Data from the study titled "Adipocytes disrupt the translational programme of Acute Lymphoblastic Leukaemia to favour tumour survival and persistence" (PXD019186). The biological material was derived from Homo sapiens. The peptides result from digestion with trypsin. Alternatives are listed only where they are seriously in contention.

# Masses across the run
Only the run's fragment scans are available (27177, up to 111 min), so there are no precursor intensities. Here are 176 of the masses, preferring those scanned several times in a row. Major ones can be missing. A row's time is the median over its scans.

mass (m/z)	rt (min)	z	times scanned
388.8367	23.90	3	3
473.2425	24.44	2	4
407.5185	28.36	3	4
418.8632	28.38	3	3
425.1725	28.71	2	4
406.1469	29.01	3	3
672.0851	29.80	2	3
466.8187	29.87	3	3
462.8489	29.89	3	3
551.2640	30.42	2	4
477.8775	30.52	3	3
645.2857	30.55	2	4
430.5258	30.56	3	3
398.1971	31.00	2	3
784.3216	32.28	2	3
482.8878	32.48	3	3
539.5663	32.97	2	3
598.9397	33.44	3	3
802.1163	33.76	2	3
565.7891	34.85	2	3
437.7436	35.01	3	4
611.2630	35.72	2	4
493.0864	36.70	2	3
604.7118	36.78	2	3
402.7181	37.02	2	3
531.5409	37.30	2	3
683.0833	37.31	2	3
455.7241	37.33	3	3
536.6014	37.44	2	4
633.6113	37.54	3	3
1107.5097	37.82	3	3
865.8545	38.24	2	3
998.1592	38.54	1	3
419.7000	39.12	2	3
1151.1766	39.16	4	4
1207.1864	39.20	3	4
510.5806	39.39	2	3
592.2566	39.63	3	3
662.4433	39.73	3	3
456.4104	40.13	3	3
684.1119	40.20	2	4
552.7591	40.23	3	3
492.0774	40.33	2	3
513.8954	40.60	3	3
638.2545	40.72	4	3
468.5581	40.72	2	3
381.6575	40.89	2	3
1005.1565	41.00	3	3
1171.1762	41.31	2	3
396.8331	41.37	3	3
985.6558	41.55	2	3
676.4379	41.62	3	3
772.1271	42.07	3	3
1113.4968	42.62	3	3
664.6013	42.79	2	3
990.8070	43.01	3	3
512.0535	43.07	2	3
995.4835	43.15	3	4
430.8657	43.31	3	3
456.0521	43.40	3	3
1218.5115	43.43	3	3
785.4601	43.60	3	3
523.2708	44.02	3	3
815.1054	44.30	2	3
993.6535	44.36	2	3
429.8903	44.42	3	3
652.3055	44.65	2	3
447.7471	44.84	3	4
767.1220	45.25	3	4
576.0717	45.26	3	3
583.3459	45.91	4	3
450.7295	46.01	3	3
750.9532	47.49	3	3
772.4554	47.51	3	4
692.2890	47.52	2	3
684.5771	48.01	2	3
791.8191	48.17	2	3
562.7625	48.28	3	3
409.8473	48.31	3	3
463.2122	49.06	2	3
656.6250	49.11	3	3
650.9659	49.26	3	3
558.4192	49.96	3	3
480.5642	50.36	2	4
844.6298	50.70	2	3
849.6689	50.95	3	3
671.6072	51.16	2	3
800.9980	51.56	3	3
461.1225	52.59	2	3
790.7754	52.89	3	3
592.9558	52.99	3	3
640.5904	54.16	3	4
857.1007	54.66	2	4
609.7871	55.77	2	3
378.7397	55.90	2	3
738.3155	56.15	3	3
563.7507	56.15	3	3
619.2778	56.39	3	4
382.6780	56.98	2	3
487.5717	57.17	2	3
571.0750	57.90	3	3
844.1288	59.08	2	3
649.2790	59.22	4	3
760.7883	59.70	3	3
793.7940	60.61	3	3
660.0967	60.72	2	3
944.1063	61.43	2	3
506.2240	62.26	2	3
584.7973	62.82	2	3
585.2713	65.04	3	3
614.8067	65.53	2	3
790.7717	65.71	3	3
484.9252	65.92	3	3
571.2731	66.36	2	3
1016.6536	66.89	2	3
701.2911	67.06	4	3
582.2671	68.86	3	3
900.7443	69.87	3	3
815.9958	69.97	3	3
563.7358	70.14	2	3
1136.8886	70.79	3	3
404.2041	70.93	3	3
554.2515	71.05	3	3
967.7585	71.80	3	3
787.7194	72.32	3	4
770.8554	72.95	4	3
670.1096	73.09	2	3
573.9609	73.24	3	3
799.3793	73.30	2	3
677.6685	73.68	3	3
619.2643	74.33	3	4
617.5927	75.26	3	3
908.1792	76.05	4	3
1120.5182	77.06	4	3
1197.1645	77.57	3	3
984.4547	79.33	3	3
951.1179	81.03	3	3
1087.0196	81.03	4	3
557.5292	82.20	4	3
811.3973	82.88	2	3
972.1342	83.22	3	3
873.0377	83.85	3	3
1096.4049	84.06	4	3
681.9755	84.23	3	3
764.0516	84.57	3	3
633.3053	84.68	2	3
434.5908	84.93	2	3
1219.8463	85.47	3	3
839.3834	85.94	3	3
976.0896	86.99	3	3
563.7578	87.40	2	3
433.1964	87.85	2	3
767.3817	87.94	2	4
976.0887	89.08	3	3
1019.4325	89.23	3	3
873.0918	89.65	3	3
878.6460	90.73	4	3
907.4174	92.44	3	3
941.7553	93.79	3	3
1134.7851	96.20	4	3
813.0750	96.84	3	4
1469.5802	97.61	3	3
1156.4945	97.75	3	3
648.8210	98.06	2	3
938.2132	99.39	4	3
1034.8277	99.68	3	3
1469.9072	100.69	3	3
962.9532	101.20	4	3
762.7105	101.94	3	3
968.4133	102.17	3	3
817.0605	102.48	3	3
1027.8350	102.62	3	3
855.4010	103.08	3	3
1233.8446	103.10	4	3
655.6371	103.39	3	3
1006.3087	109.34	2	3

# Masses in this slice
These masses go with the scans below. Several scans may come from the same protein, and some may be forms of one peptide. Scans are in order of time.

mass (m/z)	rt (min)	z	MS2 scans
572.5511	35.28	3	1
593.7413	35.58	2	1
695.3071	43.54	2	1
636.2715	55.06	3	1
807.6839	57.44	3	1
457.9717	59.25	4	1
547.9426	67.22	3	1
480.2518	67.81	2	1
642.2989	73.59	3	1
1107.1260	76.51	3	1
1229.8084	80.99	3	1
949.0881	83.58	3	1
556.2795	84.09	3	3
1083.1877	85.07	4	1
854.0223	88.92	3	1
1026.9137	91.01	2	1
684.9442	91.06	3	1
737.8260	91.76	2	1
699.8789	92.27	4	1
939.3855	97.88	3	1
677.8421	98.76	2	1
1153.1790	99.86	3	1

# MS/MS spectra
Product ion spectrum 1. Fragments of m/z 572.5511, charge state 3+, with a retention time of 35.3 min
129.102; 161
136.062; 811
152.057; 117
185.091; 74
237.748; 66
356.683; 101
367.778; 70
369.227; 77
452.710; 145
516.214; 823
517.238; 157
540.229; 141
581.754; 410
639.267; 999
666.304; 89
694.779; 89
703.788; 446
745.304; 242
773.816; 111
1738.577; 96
Top hit: AGT[Phospho]EDEEEEEEGRR
Posterior probability: 99%
Protein: Proteasome assembly chaperone 1 (PSMG1, O95456)
Assignments:
129.102; 161 n/a
136.062; 811 n/a
152.057; 117 n/a
185.091; 74 n/a
237.748; 66 n/a
356.683; 101 n/a
367.778; 70 n/a
369.227; 77 n/a
452.710; 145 y7++
516.214; 823 n/a
517.238; 157 n/a
540.229; 141 n/a
581.754; 410 y9++
639.267; 999 y10++
666.304; 89 n/a
694.779; 89 y11-H2O++
703.788; 446 y11++
745.304; 242 y12-H3PO4++
773.816; 111 y13-H3PO4++
1738.577; 96 n/a

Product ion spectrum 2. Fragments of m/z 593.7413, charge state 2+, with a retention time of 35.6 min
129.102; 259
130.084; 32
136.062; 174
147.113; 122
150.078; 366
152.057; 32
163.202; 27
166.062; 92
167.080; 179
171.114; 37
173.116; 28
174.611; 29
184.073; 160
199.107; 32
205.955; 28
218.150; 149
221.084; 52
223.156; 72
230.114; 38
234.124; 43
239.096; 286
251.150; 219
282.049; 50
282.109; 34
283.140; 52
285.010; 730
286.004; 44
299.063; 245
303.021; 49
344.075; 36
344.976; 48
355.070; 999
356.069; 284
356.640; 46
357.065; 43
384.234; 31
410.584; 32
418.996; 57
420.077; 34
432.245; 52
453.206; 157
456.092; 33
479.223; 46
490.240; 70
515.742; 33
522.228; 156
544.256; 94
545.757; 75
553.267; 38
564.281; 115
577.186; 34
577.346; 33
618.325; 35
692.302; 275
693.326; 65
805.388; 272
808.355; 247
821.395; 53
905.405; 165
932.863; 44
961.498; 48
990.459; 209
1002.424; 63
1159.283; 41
Top hit: unassigned

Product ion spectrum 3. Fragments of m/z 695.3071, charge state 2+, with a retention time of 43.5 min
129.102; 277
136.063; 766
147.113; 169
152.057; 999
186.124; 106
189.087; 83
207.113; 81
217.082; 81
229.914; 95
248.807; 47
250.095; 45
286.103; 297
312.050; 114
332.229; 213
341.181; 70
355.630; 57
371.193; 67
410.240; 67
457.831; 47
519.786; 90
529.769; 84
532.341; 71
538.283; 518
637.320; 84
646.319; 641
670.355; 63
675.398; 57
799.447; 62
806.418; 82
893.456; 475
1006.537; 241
Top hit: SES[Phospho]LSNC[Carbamidomethyl]SIGKK
Posterior probability: 98%
Protein: Ankyrin repeat and SAM domain-containing protein 1A (ANKS1A, Q92625)
Assignments:
129.102; 277 y1-H2O
136.063; 766 n/a
147.113; 169 y1
152.057; 999 n/a
186.124; 106 internal GK
189.087; 83 a2
207.113; 81 n/a
217.082; 81 b2
229.914; 95 n/a
248.807; 47 n/a
250.095; 45 n/a
286.103; 297 b3-H3PO4
312.050; 114 n/a
332.229; 213 y3
341.181; 70 n/a
355.630; 57 n/a
371.193; 67 n/a
410.240; 67 n/a
457.831; 47 n/a
519.786; 90 n/a
529.769; 84 n/a
532.341; 71 y5
538.283; 518 y10-H3PO4++
637.320; 84 n/a
646.319; 641 prec-H3PO4++
670.355; 63 n/a
675.398; 57 n/a
799.447; 62 n/a
806.418; 82 y7
893.456; 475 y8
1006.537; 241 y9

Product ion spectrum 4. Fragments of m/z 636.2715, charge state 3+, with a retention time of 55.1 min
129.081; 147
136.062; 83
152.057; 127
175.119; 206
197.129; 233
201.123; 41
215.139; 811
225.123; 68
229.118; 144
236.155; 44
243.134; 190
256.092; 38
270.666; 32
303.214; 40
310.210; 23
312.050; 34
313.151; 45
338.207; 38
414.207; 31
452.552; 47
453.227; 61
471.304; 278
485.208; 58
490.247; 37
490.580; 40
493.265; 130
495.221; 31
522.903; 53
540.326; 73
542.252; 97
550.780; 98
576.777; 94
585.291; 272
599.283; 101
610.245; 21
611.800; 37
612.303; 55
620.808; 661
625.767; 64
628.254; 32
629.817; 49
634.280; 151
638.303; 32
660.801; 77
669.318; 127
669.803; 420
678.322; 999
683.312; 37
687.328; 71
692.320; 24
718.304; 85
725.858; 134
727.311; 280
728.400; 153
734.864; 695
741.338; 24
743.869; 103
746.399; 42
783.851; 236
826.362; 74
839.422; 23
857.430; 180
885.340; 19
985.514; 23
Top hit: EIIDAS[Phospho]DKEGMS[Phospho]PAKR
Posterior probability: 99%
Protein: Serine/threonine-protein kinase PRP4 homolog (PRP4K, Q13523)
Assignments:
129.081; 147 n/a
136.062; 83 n/a
152.057; 127 n/a
175.119; 206 y1
197.129; 233 n/a
201.123; 41 internal ID-CO
215.139; 811 a2
225.123; 68 b2-H2O
229.118; 144 internal ID
236.155; 44 y4++
243.134; 190 b2
256.092; 38 n/a
270.666; 32 y5-H3PO4++
303.214; 40 y2
310.210; 23 n/a
312.050; 34 n/a
313.151; 45 n/a
338.207; 38 b3-H2O
414.207; 31 n/a
452.552; 47 n/a
453.227; 61 n/a
471.304; 278 y4
485.208; 58 n/a
490.247; 37 n/a
490.580; 40 n/a
493.265; 130 y9-H3PO4++
495.221; 31 n/a
522.903; 53 n/a
540.326; 73 y5-H3PO4
542.252; 97 y9++
550.780; 98 y10-H3PO4++
576.777; 94 n/a
585.291; 272 n/a
599.283; 101 n/a
610.245; 21 n/a
611.800; 37 n/a
612.303; 55 n/a
620.808; 661 n/a
625.767; 64 n/a
628.254; 32 n/a
629.817; 49 n/a
634.280; 151 y11-H3PO4++
638.303; 32 y5
660.801; 77 n/a
669.318; 127 n/a
669.803; 420 y12-H3PO4++
678.322; 999 n/a
683.312; 37 n/a
687.328; 71 n/a
692.320; 24 n/a
718.304; 85 n/a
725.858; 134 n/a
727.311; 280 y13-H3PO4++
728.400; 153 n/a
734.864; 695 n/a
741.338; 24 n/a
743.869; 103 n/a
746.399; 42 n/a
783.851; 236 y14-H3PO4++
826.362; 74 y7
839.422; 23 n/a
857.430; 180 y8-H3PO4
885.340; 19 n/a
985.514; 23 n/a

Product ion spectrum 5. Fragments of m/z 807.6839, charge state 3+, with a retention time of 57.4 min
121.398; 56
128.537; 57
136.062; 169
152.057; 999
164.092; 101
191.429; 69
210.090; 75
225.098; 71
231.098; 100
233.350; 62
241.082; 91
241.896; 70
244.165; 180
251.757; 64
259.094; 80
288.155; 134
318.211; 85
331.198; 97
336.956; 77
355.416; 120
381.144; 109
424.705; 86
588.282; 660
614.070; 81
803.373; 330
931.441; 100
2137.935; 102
Top hit: EEASLLSHS[Phospho]PGTSNQSQPC[Carbamidomethyl]SPK
Posterior probability: 50%
Close rivals: EEAS[Phospho]LLSHSPGTSNQSQPC[Carbamidomethyl]SPK (prob. 10%); EEASLLS[Phospho]HSPGTSNQSQPC[Carbamidomethyl]SPK (prob. 10%); EEASLLSHSPGTS[Phospho]NQSQPC[Carbamidomethyl]SPK (prob. 10%); something else (prob. 20%)
Positional isomers that this scan does not fully resolve.
Protein: mRNA (2'-O-methyladenosine-N(6)-)-methyltransferase (PCIF1, Q9H4Z3)
Assignments (best match):
121.398; 56 n/a
128.537; 57 n/a
136.062; 169 n/a
152.057; 999 n/a
164.092; 101 n/a
191.429; 69 n/a
210.090; 75 n/a
225.098; 71 n/a
231.098; 100 a2
233.350; 62 n/a
241.082; 91 b2-H2O
241.896; 70 n/a
244.165; 180 y2
251.757; 64 n/a
259.094; 80 b2
288.155; 134 n/a
318.211; 85 n/a
331.198; 97 y3
336.956; 77 n/a
355.416; 120 n/a
381.144; 109 n/a
424.705; 86 n/a
588.282; 660 y5
614.070; 81 n/a
803.373; 330 y7
931.441; 100 y8
2137.935; 102 n/a

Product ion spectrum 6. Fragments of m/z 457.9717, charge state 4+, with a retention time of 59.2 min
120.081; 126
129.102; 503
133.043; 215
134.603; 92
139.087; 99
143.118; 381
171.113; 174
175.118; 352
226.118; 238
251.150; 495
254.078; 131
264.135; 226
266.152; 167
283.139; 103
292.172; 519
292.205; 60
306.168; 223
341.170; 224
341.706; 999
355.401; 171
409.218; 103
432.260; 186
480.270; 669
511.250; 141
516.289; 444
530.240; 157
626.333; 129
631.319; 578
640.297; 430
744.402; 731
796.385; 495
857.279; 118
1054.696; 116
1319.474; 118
Top hit: LHPPS[Phospho]PVPQGVC[Carbamidomethyl]PAHR
Posterior probability: 90%
Protein: E3 ubiquitin-protein ligase TRIM11 (TRIM11, Q96F44)
Assignments:
120.081; 126 n/a
129.102; 503 n/a
133.043; 215 immonium C(cam)
134.603; 92 n/a
139.087; 99 n/a
143.118; 381 n/a
171.113; 174 n/a
175.118; 352 y1
226.118; 238 n/a
251.150; 495 b2
254.078; 131 n/a
264.135; 226 n/a
266.152; 167 n/a
283.139; 103 internal PQG
292.172; 519 n/a
292.205; 60 n/a
306.168; 223 b6-H3PO4++
341.170; 224 y9+++
341.706; 999 n/a
355.401; 171 n/a
409.218; 103 n/a
432.260; 186 n/a
480.270; 669 y4
511.250; 141 y9++
516.289; 444 n/a
530.240; 157 n/a
626.333; 129 n/a
631.319; 578 n/a
640.297; 430 y5
744.402; 731 n/a
796.385; 495 y7
857.279; 118 n/a
1054.696; 116 n/a
1319.474; 118 n/a

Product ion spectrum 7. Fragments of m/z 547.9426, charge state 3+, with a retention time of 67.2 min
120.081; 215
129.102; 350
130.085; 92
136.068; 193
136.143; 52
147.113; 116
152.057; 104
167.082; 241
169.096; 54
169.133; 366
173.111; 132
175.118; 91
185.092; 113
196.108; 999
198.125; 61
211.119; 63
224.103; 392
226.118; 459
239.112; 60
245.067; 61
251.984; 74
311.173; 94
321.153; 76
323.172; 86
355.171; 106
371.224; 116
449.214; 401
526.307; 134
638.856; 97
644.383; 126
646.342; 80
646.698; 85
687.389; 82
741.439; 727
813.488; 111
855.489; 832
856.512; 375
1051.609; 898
Top hit: TS[Phospho]PPQPVNPPRPFK
Posterior probability: 90%
Close rivals: T[Phospho]SPPQPVNPPRPFK (prob. 10%)
Positional isomers that this scan does not fully resolve.
Protein: PHD finger protein 20-like protein 1 (PHF20L1, A8MW92)
Assignments (best match):
120.081; 215 immonium F
129.102; 350 y1-H2O
130.085; 92 y1-NH3
136.068; 193 n/a
136.143; 52 n/a
147.113; 116 y1
152.057; 104 n/a
167.082; 241 n/a
169.096; 54 n/a
169.133; 366 n/a
173.111; 132 n/a
175.118; 91 n/a
185.092; 113 n/a
196.108; 999 n/a
198.125; 61 n/a
211.119; 63 n/a
224.103; 392 n/a
226.118; 459 n/a
239.112; 60 n/a
245.067; 61 n/a
251.984; 74 n/a
311.173; 94 internal PVN
321.153; 76 n/a
323.172; 86 internal PPQ
355.171; 106 n/a
371.224; 116 y6++
449.214; 401 n/a
526.307; 134 y9++
638.856; 97 y11++
644.383; 126 y5
646.342; 80 n/a
646.698; 85 n/a
687.389; 82 y12++
741.439; 727 y6
813.488; 111 n/a
855.489; 832 y7
856.512; 375 n/a
1051.609; 898 y9

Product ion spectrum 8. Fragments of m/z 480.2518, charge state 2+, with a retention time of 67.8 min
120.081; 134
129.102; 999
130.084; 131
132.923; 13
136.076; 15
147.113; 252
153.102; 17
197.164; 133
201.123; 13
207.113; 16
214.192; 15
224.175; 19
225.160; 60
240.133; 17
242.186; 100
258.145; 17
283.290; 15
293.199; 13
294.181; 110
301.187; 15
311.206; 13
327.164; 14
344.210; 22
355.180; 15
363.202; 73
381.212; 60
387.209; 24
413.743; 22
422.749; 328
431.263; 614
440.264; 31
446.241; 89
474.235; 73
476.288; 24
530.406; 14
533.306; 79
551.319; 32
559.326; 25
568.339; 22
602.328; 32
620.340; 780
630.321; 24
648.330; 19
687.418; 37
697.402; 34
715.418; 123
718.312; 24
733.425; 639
Top hit: KLS[Phospho]GLSFK
Posterior probability: 90%
Close rivals: KLSGLS[Phospho]FK (prob. 5%)
Positional isomers that this scan does not fully resolve.
Protein: MARCKS-related protein (MARCKSL1, P49006)
Assignments (best match):
120.081; 134 immonium F
129.102; 999 y1-H2O
130.084; 131 y1-NH3
132.923; 13 n/a
136.076; 15 n/a
147.113; 252 y1
153.102; 17 n/a
197.164; 133 n/a
201.123; 13 internal LS
207.113; 16 n/a
214.192; 15 a2
224.175; 19 b2-H2O
225.160; 60 b2-NH3
240.133; 17 internal GLS-H2O
242.186; 100 b2
258.145; 17 internal GLS
283.290; 15 n/a
293.199; 13 n/a
294.181; 110 y2
301.187; 15 n/a
311.206; 13 b3-H3PO4
327.164; 14 n/a
344.210; 22 n/a
355.180; 15 n/a
363.202; 73 y3-H2O
381.212; 60 y3
387.209; 24 n/a
413.743; 22 n/a
422.749; 328 n/a
431.263; 614 prec-H3PO4++
440.264; 31 n/a
446.241; 89 n/a
474.235; 73 n/a
476.288; 24 y4-H2O
530.406; 14 n/a
533.306; 79 y5-H2O
551.319; 32 y5
559.326; 25 n/a
568.339; 22 b6-H3PO4
602.328; 32 n/a
620.340; 780 y6-H3PO4
630.321; 24 n/a
648.330; 19 n/a
687.418; 37 n/a
697.402; 34 n/a
715.418; 123 b7-H3PO4
718.312; 24 y6
733.425; 639 y7-H3PO4

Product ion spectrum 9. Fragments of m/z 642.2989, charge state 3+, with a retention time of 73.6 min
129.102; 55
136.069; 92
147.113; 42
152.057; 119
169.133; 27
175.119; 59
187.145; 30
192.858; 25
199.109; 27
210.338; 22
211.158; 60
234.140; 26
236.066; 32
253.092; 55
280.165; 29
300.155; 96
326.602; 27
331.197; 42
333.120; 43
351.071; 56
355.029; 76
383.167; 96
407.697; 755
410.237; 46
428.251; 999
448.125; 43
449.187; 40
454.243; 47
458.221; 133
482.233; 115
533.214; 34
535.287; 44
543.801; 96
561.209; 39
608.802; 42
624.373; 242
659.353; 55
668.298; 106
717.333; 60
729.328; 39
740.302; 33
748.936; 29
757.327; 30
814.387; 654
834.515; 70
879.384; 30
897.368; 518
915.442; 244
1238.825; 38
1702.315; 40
Top hit: SASHVADNDITPY[Phospho]LVSR
Posterior probability: 95%
Protein: Serine/threonine-protein kinase PRP4 homolog (PRP4K, Q13523)
Assignments:
129.102; 55 n/a
136.069; 92 n/a
147.113; 42 n/a
152.057; 119 n/a
169.133; 27 n/a
175.119; 59 y1
187.145; 30 n/a
192.858; 25 n/a
199.109; 27 internal TP
210.338; 22 n/a
211.158; 60 n/a
234.140; 26 n/a
236.066; 32 n/a
253.092; 55 n/a
280.165; 29 n/a
300.155; 96 n/a
326.602; 27 n/a
331.197; 42 n/a
333.120; 43 n/a
351.071; 56 n/a
355.029; 76 n/a
383.167; 96 b4
407.697; 755 y6++
410.237; 46 n/a
428.251; 999 n/a
448.125; 43 n/a
449.187; 40 b9++
454.243; 47 a5
458.221; 133 y7++
482.233; 115 b5
533.214; 34 n/a
535.287; 44 n/a
543.801; 96 n/a
561.209; 39 n/a
608.802; 42 n/a
624.373; 242 n/a
659.353; 55 n/a
668.298; 106 b7
717.333; 60 y5
729.328; 39 n/a
740.302; 33 n/a
748.936; 29 n/a
757.327; 30 n/a
814.387; 654 y6
834.515; 70 n/a
879.384; 30 n/a
897.368; 518 b9
915.442; 244 y7
1238.825; 38 n/a
1702.315; 40 n/a

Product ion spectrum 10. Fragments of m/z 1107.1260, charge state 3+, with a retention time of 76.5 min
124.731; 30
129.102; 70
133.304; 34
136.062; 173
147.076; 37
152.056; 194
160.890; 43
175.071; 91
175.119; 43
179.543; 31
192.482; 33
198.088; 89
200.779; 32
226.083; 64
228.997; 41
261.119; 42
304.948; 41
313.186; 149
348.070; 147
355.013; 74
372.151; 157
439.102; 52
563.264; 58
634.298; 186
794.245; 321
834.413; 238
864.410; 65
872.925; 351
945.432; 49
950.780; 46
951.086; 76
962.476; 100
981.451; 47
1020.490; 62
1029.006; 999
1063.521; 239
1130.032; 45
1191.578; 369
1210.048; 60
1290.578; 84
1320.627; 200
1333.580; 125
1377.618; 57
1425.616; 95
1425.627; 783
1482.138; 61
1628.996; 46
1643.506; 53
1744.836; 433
Top hit: SSS[Phospho]QPSSC[Carbamidomethyl]C[Carbamidomethyl]SDPSKPGGNVEGATQSLAEQMR
Posterior probability: 75%
Close rivals: SS[Phospho]SQPSSC[Carbamidomethyl]C[Carbamidomethyl]SDPSKPGGNVEGATQSLAEQMR (prob. 15%); S[Phospho]SSQPSSC[Carbamidomethyl]C[Carbamidomethyl]SDPSKPGGNVEGATQSLAEQMR (prob. 10%)
Positional isomers that this scan does not fully resolve.
Protein: Sequestosome-1 (SQSTM1, Q13501)
Assignments (best match):
124.731; 30 n/a
129.102; 70 n/a
133.304; 34 n/a
136.062; 173 n/a
147.076; 37 a2
152.056; 194 n/a
160.890; 43 n/a
175.071; 91 b2
175.119; 43 y1
179.543; 31 n/a
192.482; 33 n/a
198.088; 89 n/a
200.779; 32 n/a
226.083; 64 n/a
228.997; 41 n/a
261.119; 42 n/a
304.948; 41 n/a
313.186; 149 internal PSK
348.070; 147 n/a
355.013; 74 n/a
372.151; 157 b4-H3PO4
439.102; 52 n/a
563.264; 58 y4
634.298; 186 y5
794.245; 321 n/a
834.413; 238 y7
864.410; 65 y17-NH3++
872.925; 351 y17++
945.432; 49 n/a
950.780; 46 n/a
951.086; 76 n/a
962.476; 100 y8
981.451; 47 n/a
1020.490; 62 y20-NH3++
1029.006; 999 y20++
1063.521; 239 y9
1130.032; 45 y22++
1191.578; 369 y11
1210.048; 60 y23++
1290.578; 84 n/a
1320.627; 200 y12
1333.580; 125 y25++
1377.618; 57 n/a
1425.616; 95 n/a
1425.627; 783 y27++
1482.138; 61 n/a
1628.996; 46 n/a
1643.506; 53 n/a
1744.836; 433 y17

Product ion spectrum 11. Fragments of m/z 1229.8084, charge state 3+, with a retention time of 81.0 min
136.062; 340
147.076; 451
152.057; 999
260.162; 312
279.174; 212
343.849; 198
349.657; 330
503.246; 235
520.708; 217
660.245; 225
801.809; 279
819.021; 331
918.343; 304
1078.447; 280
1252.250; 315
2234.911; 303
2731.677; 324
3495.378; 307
Top hit: TRDDGDEEGLLTHS[Phospho]EEELEHS[Phospho]QDTDADDGALQ
Posterior probability: 15%
Close rivals: TRDDGDEEGLLT[Phospho]HSEEELEHS[Phospho]QDTDADDGALQ (prob. 10%); TRDDGDEEGLLTHSEEELEHS[Phospho]QDT[Phospho]DADDGALQ (prob. 10%); TRDDGDEEGLLTHS[Phospho]EEELEHSQDT[Phospho]DADDGALQ (prob. 10%); something else (prob. 55%)
Positional isomers that this scan does not fully resolve.
Protein: Isoform 1 of RNA-binding protein Raly (RALY, Q9UKM9-2) (or a close relative), if the peptide is right
Assignments (best match):
136.062; 340 n/a
147.076; 451 y1
152.057; 999 n/a
260.162; 312 y2
279.174; 212 n/a
343.849; 198 n/a
349.657; 330 n/a
503.246; 235 y5
520.708; 217 n/a
660.245; 225 n/a
801.809; 279 n/a
819.021; 331 n/a
918.343; 304 b8
1078.447; 280 n/a
1252.250; 315 n/a
2234.911; 303 n/a
2731.677; 324 n/a
3495.378; 307 n/a

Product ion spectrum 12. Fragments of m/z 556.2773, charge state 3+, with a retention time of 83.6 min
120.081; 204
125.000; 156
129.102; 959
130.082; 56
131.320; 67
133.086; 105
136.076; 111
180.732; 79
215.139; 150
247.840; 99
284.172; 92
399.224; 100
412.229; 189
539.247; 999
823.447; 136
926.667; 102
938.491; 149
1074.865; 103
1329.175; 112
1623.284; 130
Top hit: unknown

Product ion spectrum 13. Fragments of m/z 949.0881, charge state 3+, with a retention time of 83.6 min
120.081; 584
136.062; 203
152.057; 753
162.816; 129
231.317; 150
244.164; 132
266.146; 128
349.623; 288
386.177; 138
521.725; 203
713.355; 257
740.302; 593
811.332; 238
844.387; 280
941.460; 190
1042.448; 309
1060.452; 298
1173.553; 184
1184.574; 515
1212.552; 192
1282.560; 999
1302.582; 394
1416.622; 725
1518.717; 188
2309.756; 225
Top hit: RNDEITDESLENFPSSTVAGGSQS[Phospho]PK
Posterior probability: 70%
Close rivals: RNDEITDESLENFPSSTVAGGS[Phospho]QSPK (prob. 20%)
Positional isomers that this scan does not fully resolve.
Protein: Protein artemis (DCLRE1C, Q96SD1)
Assignments (best match):
120.081; 584 immonium F
136.062; 203 n/a
152.057; 753 n/a
162.816; 129 n/a
231.317; 150 n/a
244.164; 132 y2
266.146; 128 n/a
349.623; 288 n/a
386.177; 138 b3
521.725; 203 b9-H2O++
713.355; 257 y8-H3PO4
740.302; 593 y7
811.332; 238 y8
844.387; 280 b7
941.460; 190 n/a
1042.448; 309 b9-H2O
1060.452; 298 b9
1173.553; 184 b10
1184.574; 515 y13-H3PO4
1212.552; 192 n/a
1282.560; 999 y13
1302.582; 394 b11
1416.622; 725 b12
1518.717; 188 n/a
2309.756; 225 n/a

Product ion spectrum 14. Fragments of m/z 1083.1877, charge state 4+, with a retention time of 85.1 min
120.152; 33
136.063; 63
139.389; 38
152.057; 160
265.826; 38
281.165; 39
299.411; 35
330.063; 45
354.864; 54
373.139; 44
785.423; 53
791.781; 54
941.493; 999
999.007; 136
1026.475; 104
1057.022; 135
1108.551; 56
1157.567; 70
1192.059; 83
Top hit: EENIKDS[Phospho]SGQEDETQS[Phospho]S[Phospho]NDDPSQSVASQDAQEIIRPR
Posterior probability: 10%
Close rivals: EENIKDS[Phospho]S[Phospho]GQEDETQS[Phospho]SNDDPSQSVASQDAQEIIRPR (prob. 10%); EENIKDS[Phospho]S[Phospho]GQEDETQSS[Phospho]NDDPSQSVASQDAQEIIRPR (prob. 10%); EENIKDSS[Phospho]GQEDETQS[Phospho]S[Phospho]NDDPSQSVASQDAQEIIRPR (prob. 10%); something else (prob. 60%)
Positional isomers that this scan does not fully resolve.
Protein: Mesoderm induction early response protein 1 (MIER1, Q8N108), if the peptide is right
Assignments (best match):
120.152; 33 n/a
136.063; 63 n/a
139.389; 38 n/a
152.057; 160 n/a
265.826; 38 n/a
281.165; 39 n/a
299.411; 35 n/a
330.063; 45 n/a
354.864; 54 n/a
373.139; 44 b3
785.423; 53 y14++
791.781; 54 n/a
941.493; 999 y17++
999.007; 136 y18++
1026.475; 104 n/a
1057.022; 135 n/a
1108.551; 56 n/a
1157.567; 70 n/a
1192.059; 83 n/a

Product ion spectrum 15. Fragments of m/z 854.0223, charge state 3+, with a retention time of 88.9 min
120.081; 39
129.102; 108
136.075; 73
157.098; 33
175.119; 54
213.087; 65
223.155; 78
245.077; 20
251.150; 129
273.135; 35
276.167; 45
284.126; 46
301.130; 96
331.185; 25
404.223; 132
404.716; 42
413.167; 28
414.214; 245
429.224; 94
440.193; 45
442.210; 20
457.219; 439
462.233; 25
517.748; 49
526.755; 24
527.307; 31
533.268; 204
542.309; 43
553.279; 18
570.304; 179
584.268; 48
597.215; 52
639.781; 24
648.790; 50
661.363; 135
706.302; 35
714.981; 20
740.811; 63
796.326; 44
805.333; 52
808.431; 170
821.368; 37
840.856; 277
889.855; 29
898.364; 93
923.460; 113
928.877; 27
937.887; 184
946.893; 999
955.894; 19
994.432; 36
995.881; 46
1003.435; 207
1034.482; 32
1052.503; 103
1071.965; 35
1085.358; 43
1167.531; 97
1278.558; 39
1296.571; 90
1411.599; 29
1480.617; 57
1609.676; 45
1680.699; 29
Top hit: not identified

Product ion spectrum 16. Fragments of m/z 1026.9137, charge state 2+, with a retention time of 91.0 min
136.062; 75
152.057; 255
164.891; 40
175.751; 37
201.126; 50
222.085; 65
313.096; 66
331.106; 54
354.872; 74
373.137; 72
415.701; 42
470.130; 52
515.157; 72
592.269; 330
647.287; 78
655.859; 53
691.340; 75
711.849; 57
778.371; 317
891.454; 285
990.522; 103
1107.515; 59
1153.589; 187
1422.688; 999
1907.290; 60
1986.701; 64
Top hit: DSS[Phospho]TC[Carbamidomethyl]PGDYVLSVSENSR
Posterior probability: 40%
Close rivals: DS[Phospho]STC[Carbamidomethyl]PGDYVLSVSENSR (prob. 35%); DSST[Phospho]C[Carbamidomethyl]PGDYVLSVSENSR (prob. 15%)
Positional isomers that this scan does not fully resolve.
Protein: Crk-like protein (CRKL, P46109)
Assignments (best match):
136.062; 75 n/a
152.057; 255 n/a
164.891; 40 n/a
175.751; 37 n/a
201.126; 50 internal LS
222.085; 65 n/a
313.096; 66 n/a
331.106; 54 n/a
354.872; 74 n/a
373.137; 72 b4-H3PO4
415.701; 42 n/a
470.130; 52 n/a
515.157; 72 n/a
592.269; 330 y5
647.287; 78 n/a
655.859; 53 n/a
691.340; 75 y6
711.849; 57 y13++
778.371; 317 y7
891.454; 285 y8
990.522; 103 y9
1107.515; 59 n/a
1153.589; 187 y10
1422.688; 999 y13
1907.290; 60 n/a
1986.701; 64 n/a

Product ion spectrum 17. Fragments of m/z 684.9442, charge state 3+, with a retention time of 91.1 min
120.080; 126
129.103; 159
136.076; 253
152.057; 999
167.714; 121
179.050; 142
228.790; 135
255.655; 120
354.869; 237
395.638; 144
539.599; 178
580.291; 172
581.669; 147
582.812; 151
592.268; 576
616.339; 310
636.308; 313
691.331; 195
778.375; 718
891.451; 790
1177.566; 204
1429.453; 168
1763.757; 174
Top hit: DS[Phospho]STC[Carbamidomethyl]PGDYVLSVSENSR
Posterior probability: 15%
Close rivals: DSS[Phospho]TC[Carbamidomethyl]PGDYVLSVSENSR (prob. 15%); DSST[Phospho]C[Carbamidomethyl]PGDYVLSVSENSR (prob. 15%); DSSTC[Carbamidomethyl]PGDY[Phospho]VLSVSENSR (prob. 10%); something else (prob. 45%)
Positional isomers that this scan does not fully resolve.
Protein: Crk-like protein (CRKL, P46109), if the peptide is right
Assignments (best match):
120.080; 126 n/a
129.103; 159 n/a
136.076; 253 immonium Y
152.057; 999 n/a
167.714; 121 n/a
179.050; 142 n/a
228.790; 135 n/a
255.655; 120 n/a
354.869; 237 n/a
395.638; 144 n/a
539.599; 178 n/a
580.291; 172 n/a
581.669; 147 n/a
582.812; 151 n/a
592.268; 576 y5
616.339; 310 n/a
636.308; 313 n/a
691.331; 195 y6
778.375; 718 y7
891.451; 790 y8
1177.566; 204 n/a
1429.453; 168 n/a
1763.757; 174 n/a

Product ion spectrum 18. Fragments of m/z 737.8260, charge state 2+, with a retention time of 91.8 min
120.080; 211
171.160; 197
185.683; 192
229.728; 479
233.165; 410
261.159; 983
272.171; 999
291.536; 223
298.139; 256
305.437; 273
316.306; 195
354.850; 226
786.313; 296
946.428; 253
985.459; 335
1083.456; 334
Top hit: FLMPEAYPSS[Phospho]PR
Posterior probability: 75%
Close rivals: FLMPEAYPS[Phospho]SPR (prob. 10%); something else (prob. 15%)
Positional isomers that this scan does not fully resolve.
Protein: Signal-induced proliferation-associated 1-like protein 1 (SIPA1L1, O43166)
Assignments (best match):
120.080; 211 immonium F
171.160; 197 n/a
185.683; 192 n/a
229.728; 479 n/a
233.165; 410 a2
261.159; 983 b2
272.171; 999 y2
291.536; 223 n/a
298.139; 256 internal PEA
305.437; 273 n/a
316.306; 195 n/a
354.850; 226 n/a
786.313; 296 y6
946.428; 253 n/a
985.459; 335 y9-H3PO4
1083.456; 334 y9

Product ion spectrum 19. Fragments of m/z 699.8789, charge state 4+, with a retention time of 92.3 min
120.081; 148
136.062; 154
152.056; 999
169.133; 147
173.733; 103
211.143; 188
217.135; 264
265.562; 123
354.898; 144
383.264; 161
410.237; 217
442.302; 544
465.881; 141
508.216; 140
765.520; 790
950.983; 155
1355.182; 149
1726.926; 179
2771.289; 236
Top hit: EGSTQQLQTTS[Phospho]PKPLVQQPILPVVK
Posterior probability: 35%
Close rivals: EGS[Phospho]TQQLQTTSPKPLVQQPILPVVK (prob. 10%); EGSTQQLQTT[Phospho]SPKPLVQQPILPVVK (prob. 5%); EGSTQQLQT[Phospho]TSPKPLVQQPILPVVK (prob. 5%); something else (prob. 45%)
Positional isomers that this scan does not fully resolve.
Protein: Isoform 3 of RNA-binding protein 26 (RBM26, Q5T8P6-3), if the peptide is right
Assignments (best match):
120.081; 148 n/a
136.062; 154 n/a
152.056; 999 n/a
169.133; 147 n/a
173.733; 103 n/a
211.143; 188 n/a
217.135; 264 n/a
265.562; 123 n/a
354.898; 144 n/a
383.264; 161 y7++
410.237; 217 n/a
442.302; 544 y4
465.881; 141 n/a
508.216; 140 n/a
765.520; 790 y7
950.983; 155 n/a
1355.182; 149 n/a
1726.926; 179 n/a
2771.289; 236 n/a

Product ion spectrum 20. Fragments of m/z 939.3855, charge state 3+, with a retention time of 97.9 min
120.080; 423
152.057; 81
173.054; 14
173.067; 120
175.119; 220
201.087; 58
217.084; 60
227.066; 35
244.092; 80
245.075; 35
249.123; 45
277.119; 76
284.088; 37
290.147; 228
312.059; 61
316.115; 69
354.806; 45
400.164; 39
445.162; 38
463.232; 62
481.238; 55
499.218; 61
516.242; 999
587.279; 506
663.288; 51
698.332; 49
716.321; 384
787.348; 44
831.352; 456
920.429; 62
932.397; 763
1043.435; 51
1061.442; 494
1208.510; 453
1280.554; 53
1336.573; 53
Top hit: GSS[Phospho]PGIQDTLEAEDGAFETDEAPEDR
Posterior probability: 70%
Close rivals: GS[Phospho]SPGIQDTLEAEDGAFETDEAPEDR (prob. 15%)
Positional isomers that this scan does not fully resolve.
Protein: WD repeat-containing protein 3 (WDR3, Q9UNX4)
Assignments (best match):
120.080; 423 immonium F
152.057; 81 n/a
173.054; 14 internal DG
173.067; 120 n/a
175.119; 220 y1
201.087; 58 internal EA
217.084; 60 internal DT
227.066; 35 internal ED-H2O
244.092; 80 internal QD
245.075; 35 internal ED
249.123; 45 internal FE-CO
277.119; 76 internal FE
284.088; 37 n/a
290.147; 228 y2
312.059; 61 b3
316.115; 69 internal AED
354.806; 45 n/a
400.164; 39 n/a
445.162; 38 n/a
463.232; 62 n/a
481.238; 55 b6-H3PO4
499.218; 61 y4-NH3
516.242; 999 y4
587.279; 506 y5
663.288; 51 n/a
698.332; 49 n/a
716.321; 384 y6
787.348; 44 n/a
831.352; 456 y7
920.429; 62 n/a
932.397; 763 y8
1043.435; 51 y9-H2O
1061.442; 494 y9
1208.510; 453 y10
1280.554; 53 n/a
1336.573; 53 y12

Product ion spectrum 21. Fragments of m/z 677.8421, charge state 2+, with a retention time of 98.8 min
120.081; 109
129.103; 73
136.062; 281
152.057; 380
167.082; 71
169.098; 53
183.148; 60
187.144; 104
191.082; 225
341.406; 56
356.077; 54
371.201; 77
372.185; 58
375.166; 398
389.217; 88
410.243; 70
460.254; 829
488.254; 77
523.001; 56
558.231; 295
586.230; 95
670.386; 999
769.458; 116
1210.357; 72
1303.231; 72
Top hit: [Gln->pyro-Glu]-QPS[Phospho]PIVPALQNK
Posterior probability: 90%
Protein: Centrosome and spindle pole-associated protein 1 (CSPP1, Q1MSJ5)
Assignments:
120.081; 109 n/a
129.103; 73 y1-H2O
136.062; 281 n/a
152.057; 380 n/a
167.082; 71 n/a
169.098; 53 internal PA
183.148; 60 n/a
187.144; 104 n/a
191.082; 225 b2-H2O
341.406; 56 n/a
356.077; 54 n/a
371.201; 77 y3-H2O
372.185; 58 y3-NH3
375.166; 398 b4-H3PO4
389.217; 88 y3
410.243; 70 n/a
460.254; 829 n/a
488.254; 77 b5-H3PO4
523.001; 56 n/a
558.231; 295 a5
586.230; 95 b5
670.386; 999 y6
769.458; 116 y7
1210.357; 72 n/a
1303.231; 72 n/a

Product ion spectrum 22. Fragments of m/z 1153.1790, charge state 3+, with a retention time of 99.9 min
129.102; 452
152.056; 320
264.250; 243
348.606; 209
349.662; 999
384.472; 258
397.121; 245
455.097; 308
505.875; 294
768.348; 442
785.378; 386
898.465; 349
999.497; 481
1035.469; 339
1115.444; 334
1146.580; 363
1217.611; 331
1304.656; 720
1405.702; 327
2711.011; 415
Top hit: KTPEGDAS[Phospho]PSTPEENETTTTSAFTIQEYFAK
Posterior probability: 55%
Close rivals: KT[Phospho]PEGDASPSTPEENETTTTSAFTIQEYFAK (prob. 20%); KTPEGDASPST[Phospho]PEENETTTTSAFTIQEYFAK (prob. 10%); something else (prob. 15%)
Positional isomers that this scan does not fully resolve.
Protein: PIN2/TERF1-interacting telomerase inhibitor 1 (PINX1, Q96BK5)
Assignments (best match):
129.102; 452 y1-H2O
152.056; 320 n/a
264.250; 243 n/a
348.606; 209 n/a
349.662; 999 n/a
384.472; 258 n/a
397.121; 245 n/a
455.097; 308 n/a
505.875; 294 n/a
768.348; 442 b8-H3PO4
785.378; 386 y6
898.465; 349 y7
999.497; 481 y8
1035.469; 339 n/a
1115.444; 334 n/a
1146.580; 363 y9
1217.611; 331 y10
1304.656; 720 y11
1405.702; 327 y12
2711.011; 415 n/a

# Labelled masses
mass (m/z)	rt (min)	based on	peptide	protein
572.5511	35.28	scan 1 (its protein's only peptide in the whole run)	AGT[Phospho]EDEEEEEEGRR	PSMG1 (rests on one peptide)
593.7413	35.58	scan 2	unlabelled	-
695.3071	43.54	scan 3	SES[Phospho]LSNC[Carbamidomethyl]SIGKK	ANKS1A
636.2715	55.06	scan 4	EIIDAS[Phospho]DKEGMS[Phospho]PAKR	PRP4K
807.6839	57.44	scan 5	EEASLLSHS[Phospho]PGTSNQSQPC[Carbamidomethyl]SPK (site uncertain)	PCIF1
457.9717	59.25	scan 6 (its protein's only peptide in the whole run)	LHPPS[Phospho]PVPQGVC[Carbamidomethyl]PAHR	TRIM11 (rests on one peptide)
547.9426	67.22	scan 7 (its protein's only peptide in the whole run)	TS[Phospho]PPQPVNPPRPFK (site uncertain)	PHF20L1 (rests on one peptide)
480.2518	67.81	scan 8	KLS[Phospho]GLSFK (site uncertain)	MARCKSL1
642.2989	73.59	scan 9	SASHVADNDITPY[Phospho]LVSR	PRP4K
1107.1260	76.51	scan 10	SSS[Phospho]QPSSC[Carbamidomethyl]C[Carbamidomethyl]SDPSKPGGNVEGATQSLAEQMR (site uncertain)	SQSTM1
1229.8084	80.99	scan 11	TRDDGDEEGLLTHS[Phospho]EEELEHS[Phospho]QDTDADDGALQ (only a guess)	RALY (or a close relative), if the peptide is right
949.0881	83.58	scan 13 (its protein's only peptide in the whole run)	RNDEITDESLENFPSSTVAGGSQS[Phospho]PK (site uncertain)	DCLRE1C (rests on one peptide)
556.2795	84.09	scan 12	unlabelled	-
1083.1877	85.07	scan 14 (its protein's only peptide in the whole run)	EENIKDS[Phospho]SGQEDETQS[Phospho]S[Phospho]NDDPSQSVASQDAQEIIRPR (only a guess)	MIER1, if the peptide is right (rests on one peptide)
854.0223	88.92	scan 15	unlabelled	-
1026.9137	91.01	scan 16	DSS[Phospho]TC[Carbamidomethyl]PGDYVLSVSENSR (site uncertain)	CRKL
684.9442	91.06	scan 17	DS[Phospho]STC[Carbamidomethyl]PGDYVLSVSENSR (only a guess)	CRKL, if the peptide is right
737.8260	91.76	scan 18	FLMPEAYPSS[Phospho]PR (site uncertain)	SIPA1L1
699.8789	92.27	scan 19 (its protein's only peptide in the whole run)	EGSTQQLQTTS[Phospho]PKPLVQQPILPVVK (only a guess)	RBM26, if the peptide is right (rests on one peptide)
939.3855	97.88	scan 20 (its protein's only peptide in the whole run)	GSS[Phospho]PGIQDTLEAEDGAFETDEAPEDR (site uncertain)	WDR3 (rests on one peptide)
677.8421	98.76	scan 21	[Gln->pyro-Glu]-QPS[Phospho]PIVPALQNK	CSPP1
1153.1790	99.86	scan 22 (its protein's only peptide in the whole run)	KTPEGDAS[Phospho]PSTPEENETTTTSAFTIQEYFAK (site uncertain)	PINX1 (rests on one peptide)

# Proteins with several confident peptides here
- Scans 4 and 9: 2 peptides of Serine/threonine-protein kinase PRP4 homolog (PRP4K, Q13523). These scans cover residues 82-97 and 837-853 of its 1007 residues.